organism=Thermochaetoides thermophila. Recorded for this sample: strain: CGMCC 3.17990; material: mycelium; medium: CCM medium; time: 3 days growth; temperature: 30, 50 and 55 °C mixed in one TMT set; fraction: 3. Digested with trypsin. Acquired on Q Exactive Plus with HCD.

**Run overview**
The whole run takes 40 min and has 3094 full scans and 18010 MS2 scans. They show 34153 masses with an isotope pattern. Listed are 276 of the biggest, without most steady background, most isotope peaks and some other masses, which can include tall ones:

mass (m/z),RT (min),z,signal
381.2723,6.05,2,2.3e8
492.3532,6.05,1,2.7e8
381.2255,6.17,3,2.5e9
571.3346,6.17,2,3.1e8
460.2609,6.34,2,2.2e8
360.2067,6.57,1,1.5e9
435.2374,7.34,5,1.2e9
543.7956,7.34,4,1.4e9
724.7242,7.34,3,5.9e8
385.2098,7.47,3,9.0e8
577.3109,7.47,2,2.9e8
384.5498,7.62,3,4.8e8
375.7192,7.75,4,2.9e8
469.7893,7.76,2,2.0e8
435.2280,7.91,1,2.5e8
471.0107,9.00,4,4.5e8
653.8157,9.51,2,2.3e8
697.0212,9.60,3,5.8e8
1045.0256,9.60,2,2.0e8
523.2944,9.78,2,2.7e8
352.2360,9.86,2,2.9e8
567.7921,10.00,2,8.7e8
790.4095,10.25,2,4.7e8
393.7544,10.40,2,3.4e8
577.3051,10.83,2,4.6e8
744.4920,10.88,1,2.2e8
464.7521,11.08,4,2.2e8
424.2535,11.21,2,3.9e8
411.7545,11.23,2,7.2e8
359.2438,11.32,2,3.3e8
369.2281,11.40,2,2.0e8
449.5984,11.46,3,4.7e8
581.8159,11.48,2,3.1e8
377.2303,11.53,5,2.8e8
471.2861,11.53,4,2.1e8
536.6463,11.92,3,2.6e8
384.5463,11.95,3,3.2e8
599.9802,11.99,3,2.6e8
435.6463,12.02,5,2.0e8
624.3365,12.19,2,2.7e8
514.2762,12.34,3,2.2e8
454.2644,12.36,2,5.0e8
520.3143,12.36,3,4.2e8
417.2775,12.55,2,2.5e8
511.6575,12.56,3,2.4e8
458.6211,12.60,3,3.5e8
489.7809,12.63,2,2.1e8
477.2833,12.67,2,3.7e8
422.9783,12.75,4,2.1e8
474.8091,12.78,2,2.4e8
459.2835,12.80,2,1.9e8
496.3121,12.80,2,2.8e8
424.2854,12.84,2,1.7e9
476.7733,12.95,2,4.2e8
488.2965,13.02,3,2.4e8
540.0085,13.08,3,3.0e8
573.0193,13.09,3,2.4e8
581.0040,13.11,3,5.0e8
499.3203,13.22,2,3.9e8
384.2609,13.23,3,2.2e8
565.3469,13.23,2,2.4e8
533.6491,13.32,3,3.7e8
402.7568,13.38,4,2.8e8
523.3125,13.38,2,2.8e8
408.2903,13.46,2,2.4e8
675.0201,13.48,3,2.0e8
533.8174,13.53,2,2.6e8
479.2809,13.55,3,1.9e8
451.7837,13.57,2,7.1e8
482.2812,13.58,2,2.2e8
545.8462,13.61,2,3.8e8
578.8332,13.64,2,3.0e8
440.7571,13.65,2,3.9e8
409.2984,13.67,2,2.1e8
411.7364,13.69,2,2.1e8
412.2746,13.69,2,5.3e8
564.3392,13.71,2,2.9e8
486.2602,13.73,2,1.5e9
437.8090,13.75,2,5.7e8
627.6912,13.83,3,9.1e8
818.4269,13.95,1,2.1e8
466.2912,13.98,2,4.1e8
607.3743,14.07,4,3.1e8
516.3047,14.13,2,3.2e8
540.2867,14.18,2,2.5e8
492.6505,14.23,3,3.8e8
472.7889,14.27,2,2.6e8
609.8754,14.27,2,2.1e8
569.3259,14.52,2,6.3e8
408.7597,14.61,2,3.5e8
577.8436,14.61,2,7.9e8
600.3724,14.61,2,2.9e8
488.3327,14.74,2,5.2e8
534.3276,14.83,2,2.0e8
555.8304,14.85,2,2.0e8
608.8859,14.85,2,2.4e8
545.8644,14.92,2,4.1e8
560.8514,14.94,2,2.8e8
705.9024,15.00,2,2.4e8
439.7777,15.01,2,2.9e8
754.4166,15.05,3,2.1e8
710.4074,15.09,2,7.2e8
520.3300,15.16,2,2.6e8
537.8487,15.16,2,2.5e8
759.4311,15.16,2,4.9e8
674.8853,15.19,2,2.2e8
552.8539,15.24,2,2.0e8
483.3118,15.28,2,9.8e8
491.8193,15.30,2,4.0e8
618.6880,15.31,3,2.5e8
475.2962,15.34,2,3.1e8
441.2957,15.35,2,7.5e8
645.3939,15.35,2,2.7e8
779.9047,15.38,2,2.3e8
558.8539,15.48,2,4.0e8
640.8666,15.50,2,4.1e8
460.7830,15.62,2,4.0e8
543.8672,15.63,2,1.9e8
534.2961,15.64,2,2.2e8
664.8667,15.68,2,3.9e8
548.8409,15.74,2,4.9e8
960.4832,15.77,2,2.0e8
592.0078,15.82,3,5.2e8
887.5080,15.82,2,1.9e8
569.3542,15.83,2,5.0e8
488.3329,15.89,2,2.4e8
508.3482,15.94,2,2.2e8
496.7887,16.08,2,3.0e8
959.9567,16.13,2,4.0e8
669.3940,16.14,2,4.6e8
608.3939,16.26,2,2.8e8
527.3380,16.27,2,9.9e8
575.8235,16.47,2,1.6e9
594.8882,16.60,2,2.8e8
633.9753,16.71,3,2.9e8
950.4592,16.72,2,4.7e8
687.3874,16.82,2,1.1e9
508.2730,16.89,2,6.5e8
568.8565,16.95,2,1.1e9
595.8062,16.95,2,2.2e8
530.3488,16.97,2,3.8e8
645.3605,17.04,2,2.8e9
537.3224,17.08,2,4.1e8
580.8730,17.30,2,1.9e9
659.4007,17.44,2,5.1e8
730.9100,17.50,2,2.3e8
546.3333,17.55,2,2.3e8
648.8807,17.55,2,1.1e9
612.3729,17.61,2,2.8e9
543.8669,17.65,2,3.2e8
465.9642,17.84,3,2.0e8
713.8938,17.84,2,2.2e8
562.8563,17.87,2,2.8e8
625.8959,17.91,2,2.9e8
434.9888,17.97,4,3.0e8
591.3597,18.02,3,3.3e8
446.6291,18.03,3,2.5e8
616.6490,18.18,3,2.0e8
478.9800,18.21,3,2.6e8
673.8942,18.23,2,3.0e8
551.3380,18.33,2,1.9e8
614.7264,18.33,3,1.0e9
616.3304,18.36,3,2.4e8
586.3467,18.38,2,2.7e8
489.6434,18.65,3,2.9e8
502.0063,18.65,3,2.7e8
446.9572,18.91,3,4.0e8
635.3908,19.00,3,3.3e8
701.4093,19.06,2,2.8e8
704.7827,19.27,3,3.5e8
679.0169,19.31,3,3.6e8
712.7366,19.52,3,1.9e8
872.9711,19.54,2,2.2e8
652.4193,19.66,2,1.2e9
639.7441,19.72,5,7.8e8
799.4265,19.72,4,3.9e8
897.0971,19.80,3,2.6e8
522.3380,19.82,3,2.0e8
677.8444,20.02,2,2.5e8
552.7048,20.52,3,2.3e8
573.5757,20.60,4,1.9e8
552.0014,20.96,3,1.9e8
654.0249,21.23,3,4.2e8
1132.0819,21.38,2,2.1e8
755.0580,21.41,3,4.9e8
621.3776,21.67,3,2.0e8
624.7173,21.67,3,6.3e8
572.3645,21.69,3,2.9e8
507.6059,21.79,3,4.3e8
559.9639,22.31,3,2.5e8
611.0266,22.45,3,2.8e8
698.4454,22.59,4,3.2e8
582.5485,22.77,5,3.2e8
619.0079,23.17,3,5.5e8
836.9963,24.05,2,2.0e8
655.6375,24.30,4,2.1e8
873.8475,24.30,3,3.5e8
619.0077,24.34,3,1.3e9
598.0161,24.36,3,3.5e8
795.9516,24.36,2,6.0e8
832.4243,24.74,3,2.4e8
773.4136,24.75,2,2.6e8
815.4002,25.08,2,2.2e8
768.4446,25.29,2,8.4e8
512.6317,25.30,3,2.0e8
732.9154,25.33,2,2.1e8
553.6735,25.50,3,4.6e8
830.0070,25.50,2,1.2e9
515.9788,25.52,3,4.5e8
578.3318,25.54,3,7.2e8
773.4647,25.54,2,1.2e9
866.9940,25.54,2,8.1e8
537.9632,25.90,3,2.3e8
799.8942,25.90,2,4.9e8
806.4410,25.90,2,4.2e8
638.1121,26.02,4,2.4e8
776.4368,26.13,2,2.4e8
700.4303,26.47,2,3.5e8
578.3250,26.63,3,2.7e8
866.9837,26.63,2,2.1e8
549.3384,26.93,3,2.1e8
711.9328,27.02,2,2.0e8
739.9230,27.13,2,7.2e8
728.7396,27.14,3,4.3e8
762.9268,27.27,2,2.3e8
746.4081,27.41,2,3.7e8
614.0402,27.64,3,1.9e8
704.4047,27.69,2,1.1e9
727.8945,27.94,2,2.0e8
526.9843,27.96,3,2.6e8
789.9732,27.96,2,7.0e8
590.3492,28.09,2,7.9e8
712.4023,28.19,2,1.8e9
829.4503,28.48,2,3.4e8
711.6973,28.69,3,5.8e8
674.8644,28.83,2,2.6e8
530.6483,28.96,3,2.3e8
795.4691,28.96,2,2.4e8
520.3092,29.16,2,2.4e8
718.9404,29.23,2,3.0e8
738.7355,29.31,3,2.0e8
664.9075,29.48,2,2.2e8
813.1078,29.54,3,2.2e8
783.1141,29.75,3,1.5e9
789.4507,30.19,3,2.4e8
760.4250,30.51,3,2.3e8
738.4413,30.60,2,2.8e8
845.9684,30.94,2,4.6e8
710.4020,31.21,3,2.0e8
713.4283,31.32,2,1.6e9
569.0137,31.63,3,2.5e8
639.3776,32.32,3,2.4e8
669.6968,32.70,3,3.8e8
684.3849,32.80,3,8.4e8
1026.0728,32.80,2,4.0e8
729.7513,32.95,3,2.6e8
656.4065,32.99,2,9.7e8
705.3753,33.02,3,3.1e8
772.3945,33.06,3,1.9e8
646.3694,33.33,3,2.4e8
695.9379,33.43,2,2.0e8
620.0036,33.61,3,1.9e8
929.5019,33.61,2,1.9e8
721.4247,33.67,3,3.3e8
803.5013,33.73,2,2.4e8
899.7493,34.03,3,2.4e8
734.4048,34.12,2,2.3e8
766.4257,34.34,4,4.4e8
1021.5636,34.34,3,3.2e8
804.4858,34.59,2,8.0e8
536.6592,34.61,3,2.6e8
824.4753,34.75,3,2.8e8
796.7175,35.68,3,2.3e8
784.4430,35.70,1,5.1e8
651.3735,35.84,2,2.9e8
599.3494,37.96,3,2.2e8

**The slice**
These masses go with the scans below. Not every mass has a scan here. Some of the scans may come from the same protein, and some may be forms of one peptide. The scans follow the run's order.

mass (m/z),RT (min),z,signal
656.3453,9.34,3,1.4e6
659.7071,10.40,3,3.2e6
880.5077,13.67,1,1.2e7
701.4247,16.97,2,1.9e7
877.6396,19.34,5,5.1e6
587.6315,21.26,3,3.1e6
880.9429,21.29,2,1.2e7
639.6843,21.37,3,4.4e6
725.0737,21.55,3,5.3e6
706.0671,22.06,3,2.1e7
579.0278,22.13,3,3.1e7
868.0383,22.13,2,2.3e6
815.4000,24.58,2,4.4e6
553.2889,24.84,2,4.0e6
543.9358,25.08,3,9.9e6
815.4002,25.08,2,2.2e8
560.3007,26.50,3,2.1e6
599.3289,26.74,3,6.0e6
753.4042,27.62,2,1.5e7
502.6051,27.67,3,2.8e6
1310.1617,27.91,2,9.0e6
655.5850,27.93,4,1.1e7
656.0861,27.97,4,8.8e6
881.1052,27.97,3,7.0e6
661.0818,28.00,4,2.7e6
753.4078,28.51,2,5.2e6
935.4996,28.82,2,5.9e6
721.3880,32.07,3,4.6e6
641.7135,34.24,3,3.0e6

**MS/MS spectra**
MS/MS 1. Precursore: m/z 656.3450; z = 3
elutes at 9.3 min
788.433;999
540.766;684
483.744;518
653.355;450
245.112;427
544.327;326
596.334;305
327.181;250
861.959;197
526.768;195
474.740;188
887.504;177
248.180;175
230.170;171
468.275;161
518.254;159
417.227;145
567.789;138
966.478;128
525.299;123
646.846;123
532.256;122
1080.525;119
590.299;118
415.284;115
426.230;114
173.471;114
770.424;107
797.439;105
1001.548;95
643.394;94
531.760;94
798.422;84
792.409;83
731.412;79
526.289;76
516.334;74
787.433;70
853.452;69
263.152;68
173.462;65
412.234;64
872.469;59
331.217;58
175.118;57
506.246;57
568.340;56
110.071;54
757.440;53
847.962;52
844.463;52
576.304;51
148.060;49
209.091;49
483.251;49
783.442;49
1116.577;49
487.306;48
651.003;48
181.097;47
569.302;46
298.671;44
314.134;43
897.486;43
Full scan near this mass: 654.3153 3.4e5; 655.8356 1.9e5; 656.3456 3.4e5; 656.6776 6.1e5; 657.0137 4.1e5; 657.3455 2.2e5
Proposed sequence: [TMT6plex]-THGAGPTDNVGK[TMT6plex]EPE
Conf.: 99%
Alternative assignments: none in contention
Source protein: Catalase-peroxidase (katG, G0SFS6, Chaetomium thermophilum)
Annotation: 148.06 y1, 245.11 y2, 731.41 y4, 788.43 y5, 887.50 y6, 1001.55 y7, 1116.58 y8, 331.22 b1, 468.28 b2, 525.30 b3, 263.15 b3^2, 596.33 b4, 298.67 b4^2, 653.36 b5, 327.18 b5^2, 426.23 b7^2, 966.48 b8, 483.74 b8^2, 1080.53 b9, 540.77 b9^2, 590.30 b10^2, 797.44 b12^2, 861.96 b13^2, 770.42 y5-18, 417.23 b7-18^2, 474.74 b8-18^2, 531.76 b9-18^2, 532.26 b9-17^2, 853.45 b13-17^2, 568.34 a4, 314.13 int(PTD), 415.28 int(GK[TMT6plex]), 487.31 int(K[TMT6plex]E), 544.33 int(GK[TMT6plex]E), 643.39 int(VGK[TMT6plex]E), 110.07 imm(H), 230.17 intact tag

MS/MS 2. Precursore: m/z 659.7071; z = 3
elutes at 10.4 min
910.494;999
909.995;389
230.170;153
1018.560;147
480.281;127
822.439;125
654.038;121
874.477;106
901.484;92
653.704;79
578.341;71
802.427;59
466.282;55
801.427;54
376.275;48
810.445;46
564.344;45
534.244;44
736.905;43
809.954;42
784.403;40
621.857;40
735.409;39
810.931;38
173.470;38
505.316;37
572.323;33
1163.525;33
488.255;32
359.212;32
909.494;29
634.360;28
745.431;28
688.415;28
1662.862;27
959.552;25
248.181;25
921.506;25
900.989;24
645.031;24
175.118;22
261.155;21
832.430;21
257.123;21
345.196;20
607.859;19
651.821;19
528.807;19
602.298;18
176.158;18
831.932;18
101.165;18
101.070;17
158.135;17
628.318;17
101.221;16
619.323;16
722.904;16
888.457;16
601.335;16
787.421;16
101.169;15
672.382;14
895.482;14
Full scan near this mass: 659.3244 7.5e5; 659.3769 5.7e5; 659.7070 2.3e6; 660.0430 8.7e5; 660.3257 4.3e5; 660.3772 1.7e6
Proposed sequence: [TMT6plex]-EENK[TMT6plex]PVSTEEK[TMT6plex]
Conf.: 99%
Alternative assignments: none in contention
Source protein: peptidylprolyl isomerase (CTHT_0046150, G0S9J9, Chaetomium thermophilum)
Annotation: 376.28 y1, 505.32 y2, 634.36 y3, 735.41 y4, 822.44 y5, 921.51 y6, 1018.56 y7, 688.42 y8^2, 745.43 y9^2, 809.95 y10^2, 359.21 b1, 488.26 b2, 602.30 b3, 959.55 b4, 480.28 b4^2, 528.81 b5^2, 578.34 b6^2, 621.86 b7^2, 672.38 b8^2, 736.91 b9^2, 801.43 b10^2, 653.70 precursor-18^3, 654.04 precursor-17^3, 230.17 intact tag

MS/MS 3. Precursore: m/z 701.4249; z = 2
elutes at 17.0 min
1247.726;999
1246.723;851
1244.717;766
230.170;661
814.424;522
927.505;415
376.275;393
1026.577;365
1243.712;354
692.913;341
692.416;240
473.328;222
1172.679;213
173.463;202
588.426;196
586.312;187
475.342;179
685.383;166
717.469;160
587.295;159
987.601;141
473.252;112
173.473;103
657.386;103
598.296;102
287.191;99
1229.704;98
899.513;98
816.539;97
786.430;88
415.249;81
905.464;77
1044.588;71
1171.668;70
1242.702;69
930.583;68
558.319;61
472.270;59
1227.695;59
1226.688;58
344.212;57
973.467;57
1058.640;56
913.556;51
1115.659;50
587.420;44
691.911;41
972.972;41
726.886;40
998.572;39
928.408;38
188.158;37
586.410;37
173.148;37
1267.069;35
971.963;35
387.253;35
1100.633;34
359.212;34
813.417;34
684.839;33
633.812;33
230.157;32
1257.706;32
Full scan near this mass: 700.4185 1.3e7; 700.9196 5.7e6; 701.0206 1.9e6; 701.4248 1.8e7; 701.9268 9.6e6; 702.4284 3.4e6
Proposed sequence: [TMT6plex]-GGAGNVELVK[TMT6plex]
Conf.: 99%
Alternative assignments: none in contention
Source protein: Uncharacterized protein (CTHT_0057380, G0SCI7, Chaetomium thermophilum)
Annotation: 376.28 y1, 475.34 y2, 588.43 y3, 717.47 y4, 816.54 y5, 930.58 y6, 987.60 y7, 1058.64 y8, 1115.66 y9, 287.19 b1, 344.21 b2, 415.25 b3, 472.27 b4, 586.31 b5, 685.38 b6, 814.42 b7, 927.51 b8, 1026.58 b9, 913.56 y6-17, 387.25 a3, 558.32 a5, 657.39 a6, 786.43 a7, 899.51 a8, 692.42 precursor-18^2, 692.91 precursor-17^2, 230.17 intact tag

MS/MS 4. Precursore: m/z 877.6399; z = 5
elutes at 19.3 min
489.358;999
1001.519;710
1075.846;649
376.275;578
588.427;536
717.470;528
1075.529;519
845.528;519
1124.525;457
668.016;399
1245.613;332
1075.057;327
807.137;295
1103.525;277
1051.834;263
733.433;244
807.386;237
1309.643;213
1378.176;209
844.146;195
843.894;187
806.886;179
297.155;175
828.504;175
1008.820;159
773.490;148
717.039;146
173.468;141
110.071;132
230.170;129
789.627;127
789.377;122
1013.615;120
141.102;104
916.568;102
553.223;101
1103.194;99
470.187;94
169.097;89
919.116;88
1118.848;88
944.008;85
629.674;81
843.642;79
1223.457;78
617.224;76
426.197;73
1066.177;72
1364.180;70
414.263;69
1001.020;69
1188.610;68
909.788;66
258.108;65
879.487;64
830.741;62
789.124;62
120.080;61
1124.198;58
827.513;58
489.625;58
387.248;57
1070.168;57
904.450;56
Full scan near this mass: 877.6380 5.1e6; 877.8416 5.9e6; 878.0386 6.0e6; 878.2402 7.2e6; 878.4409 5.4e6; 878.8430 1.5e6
Proposed sequence: [TMT6plex]-K[TMT6plex]ADK[TMT6plex]YGDEYEDFPEDQHPGDEAM[Oxidation]PAQEVLK[TMT6plex]
Conf.: 98%
Alternative assignments: none in contention
Source protein: peptidylprolyl isomerase (CTHT_0046150, G0S9J9, Chaetomium thermophilum)
Annotation: 376.28 y1, 489.36 y2, 588.43 y3, 717.47 y4, 845.53 y5, 916.57 y6, 1013.62 y7, 773.49 b3, 387.25 b3^2, 733.43 b7^2, 879.49 b9^2, 944.01 b10^2, 629.67 b10^3, 1001.52 b11^2, 668.02 b11^3, 1075.06 b12^2, 717.04 b12^3, 1245.61 b15^2, 830.74 b15^3, 1309.64 b16^2, 1378.18 b17^2, 919.12 b17^3, 1008.82 b20^3, 1051.83 b21^3, 1124.53 b23^3, 827.51 y5-18, 828.50 y5-17, 414.26 y5-18^2, 141.10 int(PA-28), 169.10 int(PA), 258.11 int(QE), 297.16 int(PAQ), 426.20 int(PAQE), 470.19 int(PEDQ), 617.22 int(PGDEAM[Oxidation]), 110.07 imm(H), 120.08 imm(F), 230.17 intact tag

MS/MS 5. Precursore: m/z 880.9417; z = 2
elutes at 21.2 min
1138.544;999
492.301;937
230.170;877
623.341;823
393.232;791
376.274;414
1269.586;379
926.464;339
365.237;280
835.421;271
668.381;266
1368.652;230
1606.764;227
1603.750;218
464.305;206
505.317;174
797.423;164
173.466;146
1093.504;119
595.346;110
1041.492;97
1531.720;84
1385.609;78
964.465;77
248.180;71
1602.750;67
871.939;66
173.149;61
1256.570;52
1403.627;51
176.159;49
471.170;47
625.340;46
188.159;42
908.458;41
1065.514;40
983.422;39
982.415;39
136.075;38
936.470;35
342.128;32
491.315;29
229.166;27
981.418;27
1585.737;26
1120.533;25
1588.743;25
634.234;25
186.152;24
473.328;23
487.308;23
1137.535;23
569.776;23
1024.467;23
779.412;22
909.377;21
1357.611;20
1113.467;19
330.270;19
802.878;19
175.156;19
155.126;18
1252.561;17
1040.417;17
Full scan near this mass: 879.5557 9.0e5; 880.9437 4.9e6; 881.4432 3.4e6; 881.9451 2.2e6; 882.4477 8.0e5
Proposed sequence: [TMT6plex]-YVMPDEEYEK[TMT6plex]
Conf.: 99%
Alternative assignments: none in contention
Source protein: CAP-Gly domain-containing protein (CTHT_0008380, G0S014, Chaetomium thermophilum)
Annotation: 376.27 y1, 505.32 y2, 668.38 y3, 797.42 y4, 926.46 y5, 1041.49 y6, 1138.54 y7, 569.78 y7^2, 1269.59 y8, 1368.65 y9, 393.23 b1, 492.30 b2, 623.34 b3, 835.42 b5, 964.47 b6, 1093.50 b7, 1256.57 b8, 1385.61 b9, 487.31 y2-18, 779.41 y4-18, 908.46 y5-18, 1024.47 y6-17, 1120.53 y7-18, 1252.56 y8-17, 365.24 a1, 464.31 a2, 595.35 a3, 936.47 a6, 1065.51 a7, 1357.61 a9, 871.94 precursor-18^2, 342.13 int(PDE), 471.17 int(PDEE), 634.23 int(PDEEY), 136.08 imm(Y), 230.17 intact tag

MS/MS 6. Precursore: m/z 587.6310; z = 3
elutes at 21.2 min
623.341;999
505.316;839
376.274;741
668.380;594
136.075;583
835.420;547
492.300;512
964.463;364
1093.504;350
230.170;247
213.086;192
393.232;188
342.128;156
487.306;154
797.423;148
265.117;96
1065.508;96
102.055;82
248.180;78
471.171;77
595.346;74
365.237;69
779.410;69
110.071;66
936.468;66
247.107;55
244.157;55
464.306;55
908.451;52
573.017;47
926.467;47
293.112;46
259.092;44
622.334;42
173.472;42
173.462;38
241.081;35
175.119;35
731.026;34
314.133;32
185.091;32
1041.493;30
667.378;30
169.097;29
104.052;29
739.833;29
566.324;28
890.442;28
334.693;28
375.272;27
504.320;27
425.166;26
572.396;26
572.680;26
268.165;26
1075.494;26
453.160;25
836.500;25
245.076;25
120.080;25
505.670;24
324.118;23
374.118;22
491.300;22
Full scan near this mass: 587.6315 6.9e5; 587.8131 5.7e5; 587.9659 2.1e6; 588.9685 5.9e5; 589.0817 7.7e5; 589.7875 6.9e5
The same neutral mass as scan 5, in a different charge state and at about the same time. Shared peaks include scan 5's b6, b7, y1, y2, y3, y4, y5 and y6.
Proposed sequence: [TMT6plex]-YVMPDEEYEK[TMT6plex]
Conf.: 99%
Alternative assignments: none in contention
Source protein: CAP-Gly domain-containing protein (CTHT_0008380, G0S014, Chaetomium thermophilum)
Annotation: 376.27 y1, 505.32 y2, 668.38 y3, 334.69 y3^2, 797.42 y4, 926.47 y5, 1041.49 y6, 393.23 b1, 492.30 b2, 623.34 b3, 835.42 b5, 964.46 b6, 1093.50 b7, 487.31 y2-18, 244.16 y2-18^2, 779.41 y4-18, 908.45 y5-18, 1075.49 b7-18, 365.24 a1, 464.31 a2, 595.35 a3, 936.47 a6, 1065.51 a7, 185.09 int(PD-28), 213.09 int(PD), 241.08 int(EE-18), 245.08 int(DE), 259.09 int(EE), 265.12 int(EY-28), 293.11 int(EY), 324.12 int(PDE-18), 342.13 int(PDE), 374.12 int(DEE), 471.17 int(PDEE), 102.06 imm(E), 104.05 imm(M), 136.08 imm(Y), 230.17 intact tag

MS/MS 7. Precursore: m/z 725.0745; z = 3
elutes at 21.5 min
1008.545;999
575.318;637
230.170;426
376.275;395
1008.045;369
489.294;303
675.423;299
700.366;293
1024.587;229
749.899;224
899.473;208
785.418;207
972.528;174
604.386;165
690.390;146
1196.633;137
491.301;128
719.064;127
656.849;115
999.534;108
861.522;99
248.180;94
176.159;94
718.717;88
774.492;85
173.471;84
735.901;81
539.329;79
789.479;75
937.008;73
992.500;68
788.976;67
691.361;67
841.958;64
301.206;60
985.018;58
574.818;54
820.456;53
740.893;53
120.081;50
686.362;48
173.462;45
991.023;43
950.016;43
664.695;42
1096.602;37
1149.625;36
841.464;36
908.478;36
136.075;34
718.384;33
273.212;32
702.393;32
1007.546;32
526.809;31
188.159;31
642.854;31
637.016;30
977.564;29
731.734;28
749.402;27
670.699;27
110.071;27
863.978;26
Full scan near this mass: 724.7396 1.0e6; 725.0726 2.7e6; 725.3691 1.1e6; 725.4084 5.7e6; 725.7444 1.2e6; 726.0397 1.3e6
Proposed sequence: [TMT6plex]-AFK[TMT6plex]D[Carbamidomethyl]GDYSVALDK[TMT6plex]
Conf.: 70%
Alternative assignments: none in contention
Source protein: peptidylprolyl isomerase (CTHT_0046150, G0S9J9, Chaetomium thermophilum), if the peptide is right
Annotation: 376.28 y1, 491.30 y2, 604.39 y3, 675.42 y4, 774.49 y5, 861.52 y6, 1024.59 y7, 1196.63 y9, 937.01 y12^2, 301.21 b1, 489.29 b4^2, 1149.63 b6, 575.32 b6^2, 656.85 b7^2, 700.37 b8^2, 749.90 b9^2, 785.42 b10^2, 841.96 b11^2, 899.47 b12^2, 691.36 b8-18^2, 740.89 b9-18^2, 273.21 a1, 719.06 precursor-18^3, 120.08 imm(F), 136.08 imm(Y), 230.17 intact tag

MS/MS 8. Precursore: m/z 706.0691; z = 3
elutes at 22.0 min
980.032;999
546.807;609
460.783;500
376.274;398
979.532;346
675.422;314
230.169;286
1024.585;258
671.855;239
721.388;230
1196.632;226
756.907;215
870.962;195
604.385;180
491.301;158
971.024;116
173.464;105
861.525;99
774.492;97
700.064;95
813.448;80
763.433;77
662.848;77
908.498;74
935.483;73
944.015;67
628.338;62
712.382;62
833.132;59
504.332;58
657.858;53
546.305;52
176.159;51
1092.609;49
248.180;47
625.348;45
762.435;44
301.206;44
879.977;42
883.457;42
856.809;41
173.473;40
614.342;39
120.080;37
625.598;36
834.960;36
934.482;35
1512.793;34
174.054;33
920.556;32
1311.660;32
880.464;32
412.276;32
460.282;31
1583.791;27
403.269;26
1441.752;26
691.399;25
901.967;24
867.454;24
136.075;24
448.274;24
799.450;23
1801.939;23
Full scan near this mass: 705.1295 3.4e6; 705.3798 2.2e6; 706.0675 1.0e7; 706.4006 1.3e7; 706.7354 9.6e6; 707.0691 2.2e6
Proposed sequence: [TMT6plex]-AFK[TMT6plex]DGDYSVALDK[TMT6plex]
Conf.: 99%
Alternative assignments: none in contention
Source protein: peptidylprolyl isomerase (CTHT_0046150, G0S9J9, Chaetomium thermophilum)
Annotation: 376.27 y1, 491.30 y2, 604.39 y3, 675.42 y4, 774.49 y5, 861.53 y6, 1024.59 y7, 1196.63 y9, 1311.66 y10, 834.96 y11^2, 908.50 y12^2, 301.21 b1, 448.27 b2, 403.27 b3^2, 920.56 b4, 460.78 b4^2, 1092.61 b6, 546.81 b6^2, 628.34 b7^2, 671.86 b8^2, 721.39 b9^2, 1512.79 b10, 756.91 b10^2, 813.45 b11^2, 870.96 b12^2, 662.85 b8-18^2, 712.38 b9-18^2, 700.06 precursor-18^3, 120.08 imm(F), 136.08 imm(Y), 230.17 intact tag

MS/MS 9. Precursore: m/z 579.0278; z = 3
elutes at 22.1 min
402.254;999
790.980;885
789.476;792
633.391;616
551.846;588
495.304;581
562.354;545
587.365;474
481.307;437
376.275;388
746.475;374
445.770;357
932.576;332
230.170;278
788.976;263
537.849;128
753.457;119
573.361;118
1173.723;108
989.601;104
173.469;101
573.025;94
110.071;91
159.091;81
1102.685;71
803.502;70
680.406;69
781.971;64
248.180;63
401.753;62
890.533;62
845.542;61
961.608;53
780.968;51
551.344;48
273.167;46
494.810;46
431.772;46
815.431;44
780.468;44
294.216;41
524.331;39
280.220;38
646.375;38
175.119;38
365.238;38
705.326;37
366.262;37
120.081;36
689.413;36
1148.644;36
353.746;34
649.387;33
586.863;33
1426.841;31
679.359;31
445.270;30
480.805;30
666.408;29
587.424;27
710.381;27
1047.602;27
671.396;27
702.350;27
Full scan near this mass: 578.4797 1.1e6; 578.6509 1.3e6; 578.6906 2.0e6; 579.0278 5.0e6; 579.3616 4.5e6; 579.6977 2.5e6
Proposed sequence: [TMT6plex]-K[TMT6plex]TDSVLAWK[TMT6plex]
Conf.: 99%
Alternative assignments: none in contention
Source protein: CAP-Gly domain-containing protein (CTHT_0008380, G0S014, Chaetomium thermophilum)
Annotation: 376.28 y1, 562.35 y2, 633.39 y3, 746.48 y4, 845.54 y5, 932.58 y6, 1047.60 y7, 1148.64 y8, 587.42 b1, 294.22 b1^2, 803.50 b3, 402.25 b3^2, 890.53 b4, 445.77 b4^2, 989.60 b5, 495.30 b5^2, 1102.69 b6, 551.85 b6^2, 1173.72 b7, 587.37 b7^2, 680.41 b8^2, 273.17 y2-17^2, 671.40 b8-18^2, 961.61 a5, 573.03 precursor-18^3, 159.09 imm(W), 230.17 intact tag, 573.36 precursor-18^3 iso1

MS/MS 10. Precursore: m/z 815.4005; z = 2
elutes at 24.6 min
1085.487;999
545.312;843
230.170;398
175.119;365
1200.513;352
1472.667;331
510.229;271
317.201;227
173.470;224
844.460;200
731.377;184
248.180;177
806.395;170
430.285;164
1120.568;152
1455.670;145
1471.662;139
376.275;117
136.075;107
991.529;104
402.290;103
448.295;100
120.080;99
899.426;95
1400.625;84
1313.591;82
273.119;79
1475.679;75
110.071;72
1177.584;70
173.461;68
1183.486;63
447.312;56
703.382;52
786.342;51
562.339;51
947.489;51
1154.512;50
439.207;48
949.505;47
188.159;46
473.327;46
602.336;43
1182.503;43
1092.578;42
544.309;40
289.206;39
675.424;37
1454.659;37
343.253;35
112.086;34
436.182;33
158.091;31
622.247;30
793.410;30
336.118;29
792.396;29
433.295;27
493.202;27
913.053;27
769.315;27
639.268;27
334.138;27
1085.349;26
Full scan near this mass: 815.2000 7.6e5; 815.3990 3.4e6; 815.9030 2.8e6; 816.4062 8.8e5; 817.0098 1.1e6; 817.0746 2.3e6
Proposed sequence: [TMT6plex]-SIDGEIFEGYDR
Conf.: 99%
Alternative assignments: none in contention
Source protein: Catalase-peroxidase (katG, G0SFS6, Chaetomium thermophilum)
Annotation: 175.12 y1, 510.23 y4, 639.27 y5, 786.34 y6, 899.43 y7, 1085.49 y9, 1200.51 y10, 1313.59 y11, 317.20 b1, 430.29 b2, 545.31 b3, 602.34 b4, 731.38 b5, 844.46 b6, 991.53 b7, 1120.57 b8, 1177.58 b9, 1455.67 b11, 158.09 y1-17, 273.12 y2-17, 436.18 y3-17, 493.20 y4-17, 622.25 y5-17, 769.32 y6-17, 1182.50 y10-18, 1183.49 y10-17, 289.21 a1, 402.29 a2, 703.38 a5, 1092.58 a8, 806.40 precursor-18^2, 334.14 int(FEG), 336.12 int(GYD), 112.09 imm(R-17), 120.08 imm(F), 136.08 imm(Y), 230.17 intact tag

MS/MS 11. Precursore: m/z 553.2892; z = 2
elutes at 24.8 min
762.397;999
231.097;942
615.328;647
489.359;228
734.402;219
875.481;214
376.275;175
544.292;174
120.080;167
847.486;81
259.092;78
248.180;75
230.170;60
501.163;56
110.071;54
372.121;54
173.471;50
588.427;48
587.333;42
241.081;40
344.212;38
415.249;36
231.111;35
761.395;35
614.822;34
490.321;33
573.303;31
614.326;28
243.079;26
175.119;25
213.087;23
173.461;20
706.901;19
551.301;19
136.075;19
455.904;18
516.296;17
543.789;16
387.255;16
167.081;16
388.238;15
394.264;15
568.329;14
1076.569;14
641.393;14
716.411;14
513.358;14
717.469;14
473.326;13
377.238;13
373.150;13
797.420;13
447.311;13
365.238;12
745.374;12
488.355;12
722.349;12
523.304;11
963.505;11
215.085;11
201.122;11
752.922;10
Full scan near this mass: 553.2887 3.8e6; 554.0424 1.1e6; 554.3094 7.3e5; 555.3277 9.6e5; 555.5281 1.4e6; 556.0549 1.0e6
Proposed sequence: [TMT6plex]-NAEAFIPD
Conf.: 98%
Alternative assignments: none in contention
Source protein: Catalase-peroxidase (katG, G0SFS6, Chaetomium thermophilum)
Annotation: 231.10 y2, 344.21 b1, 415.25 b2, 544.29 b3, 615.33 b4, 762.40 b5, 875.48 b6, 213.09 y2-18, 745.37 b5-17, 387.26 a2, 516.30 a3, 587.33 a4, 734.40 a5, 847.49 a6, 120.08 imm(F), 230.17 intact tag

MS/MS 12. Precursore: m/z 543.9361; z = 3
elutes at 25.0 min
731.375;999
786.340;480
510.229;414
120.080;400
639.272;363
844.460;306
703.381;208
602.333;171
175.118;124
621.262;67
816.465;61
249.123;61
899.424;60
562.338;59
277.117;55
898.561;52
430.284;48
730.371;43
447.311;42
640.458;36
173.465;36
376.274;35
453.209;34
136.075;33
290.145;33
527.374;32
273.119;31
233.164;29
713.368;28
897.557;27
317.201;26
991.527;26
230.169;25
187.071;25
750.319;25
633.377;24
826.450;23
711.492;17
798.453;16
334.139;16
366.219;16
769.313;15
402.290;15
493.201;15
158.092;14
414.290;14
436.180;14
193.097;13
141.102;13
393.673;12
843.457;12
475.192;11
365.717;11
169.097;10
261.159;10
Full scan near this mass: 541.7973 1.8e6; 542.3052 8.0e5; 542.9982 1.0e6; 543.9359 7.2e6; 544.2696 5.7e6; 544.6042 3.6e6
The same neutral mass as scan 10, at another charge and at about the same time. The peaks in common include scan 10's b5, b6, b7, y1, y4, y5, y6 and y7.
Proposed sequence: [TMT6plex]-SIDGEIFEGYDR
Conf.: 99%
Alternative assignments: none in contention
Source protein: Catalase-peroxidase (katG, G0SFS6, Chaetomium thermophilum)
Annotation: 175.12 y1, 290.15 y2, 453.21 y3, 510.23 y4, 639.27 y5, 786.34 y6, 393.67 y6^2, 899.42 y7, 317.20 b1, 430.28 b2, 602.33 b4, 731.38 b5, 844.46 b6, 991.53 b7, 158.09 y1-17, 273.12 y2-17, 436.18 y3-17, 493.20 y4-17, 621.26 y5-18, 769.31 y6-17, 713.37 b5-18, 826.45 b6-18, 402.29 a2, 703.38 a5, 816.47 a6, 187.07 int(GE), 233.16 int(IF-28), 249.12 int(FE-28), 261.16 int(IF), 277.12 int(FE), 334.14 int(FEG), 120.08 imm(F), 136.08 imm(Y), 230.17 intact tag

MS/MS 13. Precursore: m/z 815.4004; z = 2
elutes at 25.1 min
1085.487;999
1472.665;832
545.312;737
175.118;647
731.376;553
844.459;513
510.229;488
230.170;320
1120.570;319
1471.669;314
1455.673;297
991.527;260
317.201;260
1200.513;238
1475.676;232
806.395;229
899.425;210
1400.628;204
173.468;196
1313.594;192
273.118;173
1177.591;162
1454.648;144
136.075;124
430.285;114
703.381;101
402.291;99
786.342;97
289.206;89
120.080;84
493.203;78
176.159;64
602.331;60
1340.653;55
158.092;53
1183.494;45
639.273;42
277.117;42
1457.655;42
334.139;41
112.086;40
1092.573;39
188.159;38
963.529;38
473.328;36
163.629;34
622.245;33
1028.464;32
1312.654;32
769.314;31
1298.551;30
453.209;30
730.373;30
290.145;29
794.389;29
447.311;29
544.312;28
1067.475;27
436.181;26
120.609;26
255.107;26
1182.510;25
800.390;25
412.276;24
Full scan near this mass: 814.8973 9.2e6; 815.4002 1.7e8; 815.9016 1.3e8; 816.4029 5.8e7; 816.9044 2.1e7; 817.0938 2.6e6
The same precursor as scan 10. The peaks in common include that scan's y1, y4, y5, y6, y7, y9, y10 and y11.
Proposed sequence: [TMT6plex]-SIDGEIFEGYDR
Conf.: 99%
Alternative assignments: none in contention
Source protein: Catalase-peroxidase (katG, G0SFS6, Chaetomium thermophilum)
Annotation: 175.12 y1, 290.15 y2, 453.21 y3, 510.23 y4, 639.27 y5, 786.34 y6, 899.43 y7, 1028.46 y8, 1085.49 y9, 1200.51 y10, 1313.59 y11, 317.20 b1, 430.29 b2, 545.31 b3, 602.33 b4, 731.38 b5, 844.46 b6, 991.53 b7, 1120.57 b8, 1177.59 b9, 1340.65 b10, 1455.67 b11, 158.09 y1-17, 273.12 y2-17, 436.18 y3-17, 493.20 y4-17, 622.25 y5-17, 769.31 y6-17, 1067.48 y9-18, 1182.51 y10-18, 1183.49 y10-17, 412.28 b2-18, 289.21 a1, 402.29 a2, 703.38 a5, 963.53 a7, 1092.57 a8, 1312.65 a10, 806.40 precursor-18^2, 277.12 int(FE), 334.14 int(FEG), 112.09 imm(R-17), 120.08 imm(F), 136.08 imm(Y), 230.17 intact tag

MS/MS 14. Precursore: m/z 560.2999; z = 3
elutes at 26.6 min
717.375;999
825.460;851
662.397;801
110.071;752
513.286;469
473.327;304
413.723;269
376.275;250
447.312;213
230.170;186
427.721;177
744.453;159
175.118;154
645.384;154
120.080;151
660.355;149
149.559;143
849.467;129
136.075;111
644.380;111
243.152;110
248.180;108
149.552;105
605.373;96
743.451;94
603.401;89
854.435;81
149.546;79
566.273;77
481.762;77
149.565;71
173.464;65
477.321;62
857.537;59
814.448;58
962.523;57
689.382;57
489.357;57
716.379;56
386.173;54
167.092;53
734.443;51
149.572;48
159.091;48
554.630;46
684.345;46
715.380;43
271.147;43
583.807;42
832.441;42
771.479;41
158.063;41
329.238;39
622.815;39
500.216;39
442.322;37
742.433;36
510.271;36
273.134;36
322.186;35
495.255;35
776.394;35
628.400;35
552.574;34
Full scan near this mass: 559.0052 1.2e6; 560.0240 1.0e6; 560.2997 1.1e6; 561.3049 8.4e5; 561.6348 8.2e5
Proposed sequence: [TMT6plex]-PADFGHYGGLFIR
Conf.: 99%
Alternative assignments: none in contention
Source protein: Catalase-peroxidase (katG, G0SFS6, Chaetomium thermophilum)
Annotation: 175.12 y1, 605.37 y5, 662.40 y6, 825.46 y7, 962.52 y8, 481.76 y8^2, 510.27 y9^2, 583.81 y10^2, 513.29 b3, 660.36 b4, 717.38 b5, 854.44 b6, 427.72 b6^2, 566.27 b9^2, 622.82 b10^2, 689.38 a5, 554.63 precursor-17^3, 110.07 imm(H), 120.08 imm(F), 136.08 imm(Y), 230.17 intact tag

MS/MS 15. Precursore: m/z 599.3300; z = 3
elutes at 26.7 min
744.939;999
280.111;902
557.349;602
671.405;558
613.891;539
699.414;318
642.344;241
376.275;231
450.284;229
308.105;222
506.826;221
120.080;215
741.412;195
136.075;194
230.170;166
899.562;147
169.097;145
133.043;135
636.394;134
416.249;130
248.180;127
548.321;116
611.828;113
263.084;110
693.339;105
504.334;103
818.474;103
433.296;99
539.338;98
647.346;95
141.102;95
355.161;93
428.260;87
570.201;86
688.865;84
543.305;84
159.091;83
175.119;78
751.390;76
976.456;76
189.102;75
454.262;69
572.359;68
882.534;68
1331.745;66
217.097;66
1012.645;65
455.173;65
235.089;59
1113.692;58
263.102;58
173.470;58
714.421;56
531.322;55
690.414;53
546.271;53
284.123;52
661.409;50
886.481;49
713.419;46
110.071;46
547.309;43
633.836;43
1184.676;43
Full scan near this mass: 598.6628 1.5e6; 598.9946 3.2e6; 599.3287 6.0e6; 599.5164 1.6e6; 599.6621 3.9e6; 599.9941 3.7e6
Proposed sequence: C[Carbamidomethyl]FFDITIGGK[TMT6plex]PVGR
Conf.: 99%
Alternative assignments: none in contention
Source protein: peptidylprolyl isomerase (CTHT_0046150, G0S9J9, Chaetomium thermophilum)
Annotation: 175.12 y1, 428.26 y4, 899.56 y7, 450.28 y7^2, 1012.65 y8, 506.83 y8^2, 1113.69 y9, 557.35 y9^2, 613.89 y10^2, 671.41 y11^2, 744.94 y12^2, 818.47 y13^2, 308.11 b2, 455.17 b3, 570.20 b4, 882.53 y7-17, 133.04 a1, 280.11 a2, 263.10 int(FD), 120.08 imm(F), 230.17 intact tag

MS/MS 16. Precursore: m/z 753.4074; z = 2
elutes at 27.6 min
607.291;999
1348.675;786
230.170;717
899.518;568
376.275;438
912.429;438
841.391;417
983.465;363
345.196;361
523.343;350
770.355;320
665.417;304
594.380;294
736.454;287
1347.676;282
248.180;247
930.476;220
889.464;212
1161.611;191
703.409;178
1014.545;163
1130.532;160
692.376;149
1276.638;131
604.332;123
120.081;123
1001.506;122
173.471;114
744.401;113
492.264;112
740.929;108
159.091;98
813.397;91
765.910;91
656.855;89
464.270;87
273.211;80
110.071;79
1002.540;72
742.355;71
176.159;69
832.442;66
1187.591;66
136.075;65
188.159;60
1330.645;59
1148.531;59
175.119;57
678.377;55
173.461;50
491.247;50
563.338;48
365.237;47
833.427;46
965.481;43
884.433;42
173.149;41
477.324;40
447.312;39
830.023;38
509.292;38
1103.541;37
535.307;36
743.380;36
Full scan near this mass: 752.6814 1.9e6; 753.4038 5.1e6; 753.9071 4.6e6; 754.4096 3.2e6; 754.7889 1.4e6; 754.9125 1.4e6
Proposed sequence: [TMT6plex]-DFDYAAAFK[TMT6plex]
Conf.: 99%
Alternative assignments: none in contention
Source protein: Catalase-peroxidase (katG, G0SFS6, Chaetomium thermophilum)
Annotation: 376.28 y1, 523.34 y2, 594.38 y3, 665.42 y4, 736.45 y5, 899.52 y6, 1014.55 y7, 1161.61 y8, 345.20 b1, 492.26 b2, 607.29 b3, 770.36 b4, 841.39 b5, 912.43 b6, 983.47 b7, 1130.53 b8, 464.27 a2, 742.36 a4, 813.40 a5, 884.43 a6, 744.40 precursor-18^2, 120.08 imm(F), 136.08 imm(Y), 230.17 intact tag

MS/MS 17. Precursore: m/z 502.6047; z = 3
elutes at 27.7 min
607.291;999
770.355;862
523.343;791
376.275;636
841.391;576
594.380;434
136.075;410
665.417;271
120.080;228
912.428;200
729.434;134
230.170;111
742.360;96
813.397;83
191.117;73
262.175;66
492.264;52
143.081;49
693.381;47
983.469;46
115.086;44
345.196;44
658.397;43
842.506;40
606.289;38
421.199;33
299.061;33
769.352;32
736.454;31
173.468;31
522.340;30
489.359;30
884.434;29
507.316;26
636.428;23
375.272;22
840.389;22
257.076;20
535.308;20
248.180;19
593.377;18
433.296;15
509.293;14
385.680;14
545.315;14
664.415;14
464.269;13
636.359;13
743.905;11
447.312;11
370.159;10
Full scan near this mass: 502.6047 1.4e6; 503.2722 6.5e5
The same neutral mass as scan 16, at another charge and at about the same time. The peaks in common include scan 16's b5, b6, b7, y1, y2, y3, y4 and y5.
Proposed sequence: [TMT6plex]-DFDYAAAFK[TMT6plex]
Conf.: 99%
Alternative assignments: none in contention
Source protein: Catalase-peroxidase (katG, G0SFS6, Chaetomium thermophilum)
Annotation: 376.28 y1, 523.34 y2, 262.18 y2^2, 594.38 y3, 665.42 y4, 736.45 y5, 345.20 b1, 492.26 b2, 607.29 b3, 770.36 b4, 841.39 b5, 912.43 b6, 983.47 b7, 464.27 a2, 742.36 a4, 813.40 a5, 884.43 a6, 115.09 int(AA-28), 143.08 int(AA), 120.08 imm(F), 136.08 imm(Y), 230.17 intact tag

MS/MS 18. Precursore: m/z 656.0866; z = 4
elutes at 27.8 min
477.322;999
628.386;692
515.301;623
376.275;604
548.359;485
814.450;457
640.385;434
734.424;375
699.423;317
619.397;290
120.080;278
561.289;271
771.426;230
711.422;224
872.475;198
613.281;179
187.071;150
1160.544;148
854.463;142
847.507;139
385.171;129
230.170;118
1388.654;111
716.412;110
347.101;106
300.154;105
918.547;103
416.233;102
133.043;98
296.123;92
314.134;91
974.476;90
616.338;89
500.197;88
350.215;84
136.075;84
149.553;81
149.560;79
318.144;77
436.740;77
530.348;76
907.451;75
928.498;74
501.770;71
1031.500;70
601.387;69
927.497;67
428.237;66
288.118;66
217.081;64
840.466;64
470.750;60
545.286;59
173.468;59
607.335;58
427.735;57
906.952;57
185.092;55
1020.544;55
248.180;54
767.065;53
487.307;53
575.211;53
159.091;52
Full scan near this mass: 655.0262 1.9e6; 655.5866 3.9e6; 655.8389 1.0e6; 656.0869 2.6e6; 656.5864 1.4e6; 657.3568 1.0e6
Proposed sequence: [TMT6plex]-DAVIADC[Carbamidomethyl]GELDPSEALDAATK[TMT6plex] as its M+2 isotope
Conf.: 99%
Alternative assignments: none in contention
Source protein: peptidylprolyl isomerase (CTHT_0046150, G0S9J9, Chaetomium thermophilum)
Annotation: 376.28 y1, 477.32 y2, 548.36 y3, 619.40 y4, 734.42 y5, 847.51 y6, 918.55 y7, 616.34 y10^2, 416.23 b2, 515.30 b3, 628.39 b4, 699.42 b5, 814.45 b6, 974.48 b7, 1031.50 b8, 1160.54 b9, 1388.65 b11, 530.35 y3-18, 601.39 y4-18, 716.41 y5-18, 607.34 y10-18^2, 487.31 a3, 185.09 int(PS), 187.07 int(AD), 217.08 int(SE), 288.12 int(SEA), 296.12 int(PSE-18), 300.15 int(IAD), 314.13 int(PSE), 347.10 int(ADC[Carbamidomethyl]), 385.17 int(PSEA), 613.28 int(PSEALD), 133.04 imm(C(cam)), 230.17 intact tag

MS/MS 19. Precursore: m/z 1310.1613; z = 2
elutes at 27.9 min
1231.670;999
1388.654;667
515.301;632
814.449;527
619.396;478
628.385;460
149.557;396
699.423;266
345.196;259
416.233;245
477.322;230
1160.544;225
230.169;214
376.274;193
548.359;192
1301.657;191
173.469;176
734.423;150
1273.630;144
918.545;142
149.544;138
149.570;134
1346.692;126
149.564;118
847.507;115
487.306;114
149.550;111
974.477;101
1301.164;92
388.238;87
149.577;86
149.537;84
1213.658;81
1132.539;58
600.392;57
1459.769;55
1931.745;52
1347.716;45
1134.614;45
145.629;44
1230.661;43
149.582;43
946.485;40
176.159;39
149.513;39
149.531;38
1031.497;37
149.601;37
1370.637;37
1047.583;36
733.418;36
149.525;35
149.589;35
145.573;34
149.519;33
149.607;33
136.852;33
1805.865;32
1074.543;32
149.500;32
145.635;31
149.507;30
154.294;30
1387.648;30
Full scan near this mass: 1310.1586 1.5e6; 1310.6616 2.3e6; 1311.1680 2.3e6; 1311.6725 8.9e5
Proposed sequence: [TMT6plex]-DAVIADC[Carbamidomethyl]GELDPSEALDAATK[TMT6plex]
Conf.: 99%
Alternative assignments: none in contention
Source protein: peptidylprolyl isomerase (CTHT_0046150, G0S9J9, Chaetomium thermophilum)
Annotation: 376.27 y1, 477.32 y2, 548.36 y3, 619.40 y4, 734.42 y5, 847.51 y6, 918.55 y7, 1047.58 y8, 1134.61 y9, 1231.67 y10, 1346.69 y11, 1459.77 y12, 1805.87 y15, 345.20 b1, 416.23 b2, 515.30 b3, 628.39 b4, 699.42 b5, 814.45 b6, 974.48 b7, 1031.50 b8, 1160.54 b9, 1273.63 b10, 1388.65 b11, 1213.66 y10-18, 1370.64 b11-18, 388.24 a2, 487.31 a3, 600.39 a4, 946.49 a7, 1301.16 precursor-18^2, 1301.66 precursor-17^2, 230.17 intact tag

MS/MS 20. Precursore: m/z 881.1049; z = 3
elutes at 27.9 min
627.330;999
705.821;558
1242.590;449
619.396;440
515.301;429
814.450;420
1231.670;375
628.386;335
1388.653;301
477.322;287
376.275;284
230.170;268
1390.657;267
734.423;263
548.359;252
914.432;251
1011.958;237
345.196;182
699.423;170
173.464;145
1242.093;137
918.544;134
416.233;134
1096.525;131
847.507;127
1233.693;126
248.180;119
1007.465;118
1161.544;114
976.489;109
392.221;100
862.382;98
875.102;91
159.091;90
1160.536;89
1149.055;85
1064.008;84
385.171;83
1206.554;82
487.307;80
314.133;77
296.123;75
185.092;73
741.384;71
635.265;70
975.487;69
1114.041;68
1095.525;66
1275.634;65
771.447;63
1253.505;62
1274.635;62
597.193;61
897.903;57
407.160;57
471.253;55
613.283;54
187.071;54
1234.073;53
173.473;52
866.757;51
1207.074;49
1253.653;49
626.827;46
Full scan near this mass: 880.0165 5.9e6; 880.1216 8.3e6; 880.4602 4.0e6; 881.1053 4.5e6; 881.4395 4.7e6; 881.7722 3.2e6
Against scan 19, this peptide measures about 21.98 Da heavier. Shared peaks include that scan's b11, y1, y2, y3, y4, y5, y6 and y7. Moved by the same mass: scan 19's y10 to 1253.65.
Proposed sequence: [TMT6plex]-DAVIADC[Carbamidomethyl]GELDPSEALDAATK[TMT6plex], carrying a sodium ion in place of a proton (+21.982 Da) at an undetermined site
Conf.: 90%
Alternative assignments: none in contention
Source protein: peptidylprolyl isomerase (CTHT_0046150, G0S9J9, Chaetomium thermophilum)
Annotation: 376.28 y1, 477.32 y2, 548.36 y3, 619.40 y4, 734.42 y5, 847.51 y6, 918.54 y7, 1253.65 y10, 627.33 y10^2, 741.38 y12^2, 914.43 y15^2, 1007.47 y17^2, 1064.01 y18^2, 1149.06 y20^2, 345.20 b1, 416.23 b2, 515.30 b3, 628.39 b4, 699.42 b5, 814.45 b6, 1160.54 b9, 1388.65 b11, 487.31 a3, 875.10 precursor-18^3, 185.09 int(PS), 187.07 int(AD), 635.27 int(PSE[Cation:Na]ALD), 230.17 intact tag, 1161.54 b9 iso1

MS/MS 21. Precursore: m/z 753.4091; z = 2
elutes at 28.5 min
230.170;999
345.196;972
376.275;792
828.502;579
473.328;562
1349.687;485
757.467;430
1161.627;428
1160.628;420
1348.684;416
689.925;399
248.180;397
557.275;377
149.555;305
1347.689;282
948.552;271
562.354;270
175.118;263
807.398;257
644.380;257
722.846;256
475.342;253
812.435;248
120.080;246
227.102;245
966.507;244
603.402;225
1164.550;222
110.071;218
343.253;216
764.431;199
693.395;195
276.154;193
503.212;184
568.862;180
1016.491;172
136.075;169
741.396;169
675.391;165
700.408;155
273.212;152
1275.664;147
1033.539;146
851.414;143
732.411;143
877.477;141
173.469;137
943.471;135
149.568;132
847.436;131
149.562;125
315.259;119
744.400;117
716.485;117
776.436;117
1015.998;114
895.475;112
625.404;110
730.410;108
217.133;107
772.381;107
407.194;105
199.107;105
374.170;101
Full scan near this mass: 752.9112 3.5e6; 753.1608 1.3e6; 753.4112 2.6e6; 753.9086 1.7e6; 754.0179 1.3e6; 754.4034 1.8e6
Proposed sequence: [TMT6plex]-DFDYAAAFK[TMT6plex]
Conf.: 35%
Alternative assignments: [TMT6plex]-DPDALAMWK[TMT6plex] as its M+1 isotope, 25%
Source protein: Catalase-peroxidase (katG, G0SFS6, Chaetomium thermophilum), if the peptide is right
Annotation (first sequence): 376.28 y1, 1161.63 y8, 345.20 b1, 744.40 precursor-18^2, 120.08 imm(F), 136.08 imm(Y), 230.17 intact tag

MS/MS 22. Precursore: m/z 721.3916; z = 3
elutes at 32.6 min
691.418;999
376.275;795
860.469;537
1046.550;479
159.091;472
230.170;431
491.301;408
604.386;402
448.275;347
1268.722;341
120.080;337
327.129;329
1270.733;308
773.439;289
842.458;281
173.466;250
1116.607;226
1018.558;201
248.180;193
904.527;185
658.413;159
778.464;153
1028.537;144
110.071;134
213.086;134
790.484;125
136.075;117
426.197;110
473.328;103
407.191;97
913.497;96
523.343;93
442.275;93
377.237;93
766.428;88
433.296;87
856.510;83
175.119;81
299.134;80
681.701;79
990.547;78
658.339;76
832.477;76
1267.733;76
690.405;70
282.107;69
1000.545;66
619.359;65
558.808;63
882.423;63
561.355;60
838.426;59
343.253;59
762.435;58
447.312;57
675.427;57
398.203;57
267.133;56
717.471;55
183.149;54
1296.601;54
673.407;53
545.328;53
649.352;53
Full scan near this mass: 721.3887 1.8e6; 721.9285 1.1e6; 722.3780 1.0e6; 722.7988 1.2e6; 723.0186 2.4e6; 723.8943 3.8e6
Proposed sequence: [TMT6plex]-FAPLN[Deamidated]SWPDNVSLDK[TMT6plex]
Conf.: 99%
Alternative assignments: none in contention
Source protein: Catalase-peroxidase (katG, G0SFS6, Chaetomium thermophilum)
Annotation: 376.28 y1, 491.30 y2, 604.39 y3, 691.42 y4, 790.48 y5, 904.53 y6, 1116.61 y8, 558.81 y8^2, 377.24 b1, 448.28 b2, 545.33 b3, 658.41 b4, 773.44 b5, 860.47 b6, 1046.55 b7, 673.41 y4-18, 842.46 b6-18, 1028.54 b7-18, 832.48 a6, 1018.56 a7, 213.09 int(PD), 327.13 int(PDN), 426.20 int(PDNV), 120.08 imm(F), 159.09 imm(W), 230.17 intact tag

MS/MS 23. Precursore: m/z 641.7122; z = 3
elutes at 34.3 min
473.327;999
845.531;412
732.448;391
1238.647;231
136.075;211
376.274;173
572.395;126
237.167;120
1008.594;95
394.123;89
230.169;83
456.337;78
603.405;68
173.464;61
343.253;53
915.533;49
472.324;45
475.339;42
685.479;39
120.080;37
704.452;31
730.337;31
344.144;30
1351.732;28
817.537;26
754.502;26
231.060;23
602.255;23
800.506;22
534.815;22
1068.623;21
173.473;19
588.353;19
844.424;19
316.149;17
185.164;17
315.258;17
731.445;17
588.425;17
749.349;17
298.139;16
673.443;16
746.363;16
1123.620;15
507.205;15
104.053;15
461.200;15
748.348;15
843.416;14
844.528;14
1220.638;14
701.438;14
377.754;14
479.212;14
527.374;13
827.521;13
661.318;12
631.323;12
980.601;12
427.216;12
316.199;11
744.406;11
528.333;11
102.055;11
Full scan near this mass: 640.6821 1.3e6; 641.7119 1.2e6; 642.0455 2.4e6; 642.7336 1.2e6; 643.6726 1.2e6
Proposed sequence: [TMT6plex]-IIFELYN[Deamidated]DIVPK[TMT6plex]
Conf.: 99%
Alternative assignments: none in contention
Source protein: peptidylprolyl isomerase (CTHT_0046150, G0S9J9, Chaetomium thermophilum)
Annotation: 376.27 y1, 473.33 y2, 237.17 y2^2, 572.40 y3, 685.48 y4, 800.51 y5, 915.53 y6, 343.25 b1, 456.34 b2, 603.41 b3, 732.45 b4, 845.53 b5, 1008.59 b6, 1123.62 b7, 1238.65 b8, 1351.73 b9, 827.52 b5-18, 1220.64 b8-18, 315.26 a1, 704.45 a4, 817.54 a5, 980.60 a6, 231.06 int(N[Deamidated]D), 344.14 int(N[Deamidated]DI), 394.12 int(YN[Deamidated]D), 507.21 int(LYN[Deamidated]D), 102.06 imm(E), 120.08 imm(F), 136.08 imm(Y), 230.17 intact tag

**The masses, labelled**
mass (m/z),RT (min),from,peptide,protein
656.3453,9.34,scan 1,[TMT6plex]-THGAGPTDNVGK[TMT6plex]EPE,katG
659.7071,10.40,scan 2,[TMT6plex]-EENK[TMT6plex]PVSTEEK[TMT6plex],peptidylprolyl isomerase (G0S9J9)
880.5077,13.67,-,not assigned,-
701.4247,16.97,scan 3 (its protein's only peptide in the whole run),[TMT6plex]-GGAGNVELVK[TMT6plex],Uncharacterized protein (G0SCI7) (rests on one peptide)
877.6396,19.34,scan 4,[TMT6plex]-K[TMT6plex]ADK[TMT6plex]YGDEYEDFPEDQHPGDEAM[Oxidation]PAQEVLK[TMT6plex],peptidylprolyl isomerase (G0S9J9)
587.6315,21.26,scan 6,[TMT6plex]-YVMPDEEYEK[TMT6plex],CAP-Gly domain-containing protein (G0S014)
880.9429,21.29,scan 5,[TMT6plex]-YVMPDEEYEK[TMT6plex],CAP-Gly domain-containing protein (G0S014)
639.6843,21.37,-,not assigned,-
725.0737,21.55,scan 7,[TMT6plex]-AFK[TMT6plex]D[Carbamidomethyl]GDYSVALDK[TMT6plex] (uncertain),"peptidylprolyl isomerase (G0S9J9), if the peptide is right"
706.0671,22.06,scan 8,[TMT6plex]-AFK[TMT6plex]DGDYSVALDK[TMT6plex],peptidylprolyl isomerase (G0S9J9)
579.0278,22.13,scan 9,[TMT6plex]-K[TMT6plex]TDSVLAWK[TMT6plex],CAP-Gly domain-containing protein (G0S014)
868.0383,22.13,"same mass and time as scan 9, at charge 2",[TMT6plex]-K[TMT6plex]TDSVLAWK[TMT6plex],CAP-Gly domain-containing protein (G0S014)
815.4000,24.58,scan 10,[TMT6plex]-SIDGEIFEGYDR,katG
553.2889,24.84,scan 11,[TMT6plex]-NAEAFIPD,katG
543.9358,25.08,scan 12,[TMT6plex]-SIDGEIFEGYDR,katG
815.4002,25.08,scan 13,[TMT6plex]-SIDGEIFEGYDR,katG
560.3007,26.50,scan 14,[TMT6plex]-PADFGHYGGLFIR,katG
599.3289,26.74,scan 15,C[Carbamidomethyl]FFDITIGGK[TMT6plex]PVGR,peptidylprolyl isomerase (G0S9J9)
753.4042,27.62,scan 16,[TMT6plex]-DFDYAAAFK[TMT6plex],katG
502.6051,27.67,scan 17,[TMT6plex]-DFDYAAAFK[TMT6plex],katG
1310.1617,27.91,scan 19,[TMT6plex]-DAVIADC[Carbamidomethyl]GELDPSEALDAATK[TMT6plex],peptidylprolyl isomerase (G0S9J9)
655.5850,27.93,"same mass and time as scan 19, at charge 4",[TMT6plex]-DAVIADC[Carbamidomethyl]GELDPSEALDAATK[TMT6plex],peptidylprolyl isomerase (G0S9J9)
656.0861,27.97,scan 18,[TMT6plex]-DAVIADC[Carbamidomethyl]GELDPSEALDAATK[TMT6plex] as its M+2 isotope,peptidylprolyl isomerase (G0S9J9)
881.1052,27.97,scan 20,[TMT6plex]-DAVIADC[Carbamidomethyl]GELDPSEALDAATK[TMT6plex] with a sodium ion in place of a proton (+21.982 Da) (unlocalised),peptidylprolyl isomerase (G0S9J9)
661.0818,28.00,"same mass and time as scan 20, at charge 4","[TMT6plex]-DAVIADC[Carbamidomethyl]GELDPSEALDAATK[TMT6plex] plus a sodium ion in place of a proton (+21.982 Da), site not determined",peptidylprolyl isomerase (G0S9J9)
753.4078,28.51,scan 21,[TMT6plex]-DFDYAAAFK[TMT6plex] (only a guess),"katG, if the peptide is right"
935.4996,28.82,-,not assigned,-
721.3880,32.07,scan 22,[TMT6plex]-FAPLN[Deamidated]SWPDNVSLDK[TMT6plex],katG
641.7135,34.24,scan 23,[TMT6plex]-IIFELYN[Deamidated]DIVPK[TMT6plex],peptidylprolyl isomerase (G0S9J9)

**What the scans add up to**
- Scans 1, 10, 11, 12, 13, 14, 16, 17 and 22: 6 peptides of Catalase-peroxidase (katG, G0SFS6, Chaetomium thermophilum). These scans cover residues 44-52, 75-87, 112-126, 264-278, 346-353 and 652-663 of its 723 residues. Scan 21 may belong here too.
- Scans 2, 4, 8, 15, 18, 19, 20 and 23: 6 peptides of peptidylprolyl isomerase (CTHT_0046150, G0S9J9, Chaetomium thermophilum). These scans cover residues 4-14, 20-45, 176-226 and 238-250 of its 382 residues. Scan 7 may belong here too.
- Scans 5, 6 and 9: 2 peptides of CAP-Gly domain-containing protein (CTHT_0008380, G0S014, Chaetomium thermophilum). These scans cover residues 101-119 of its 240 residues.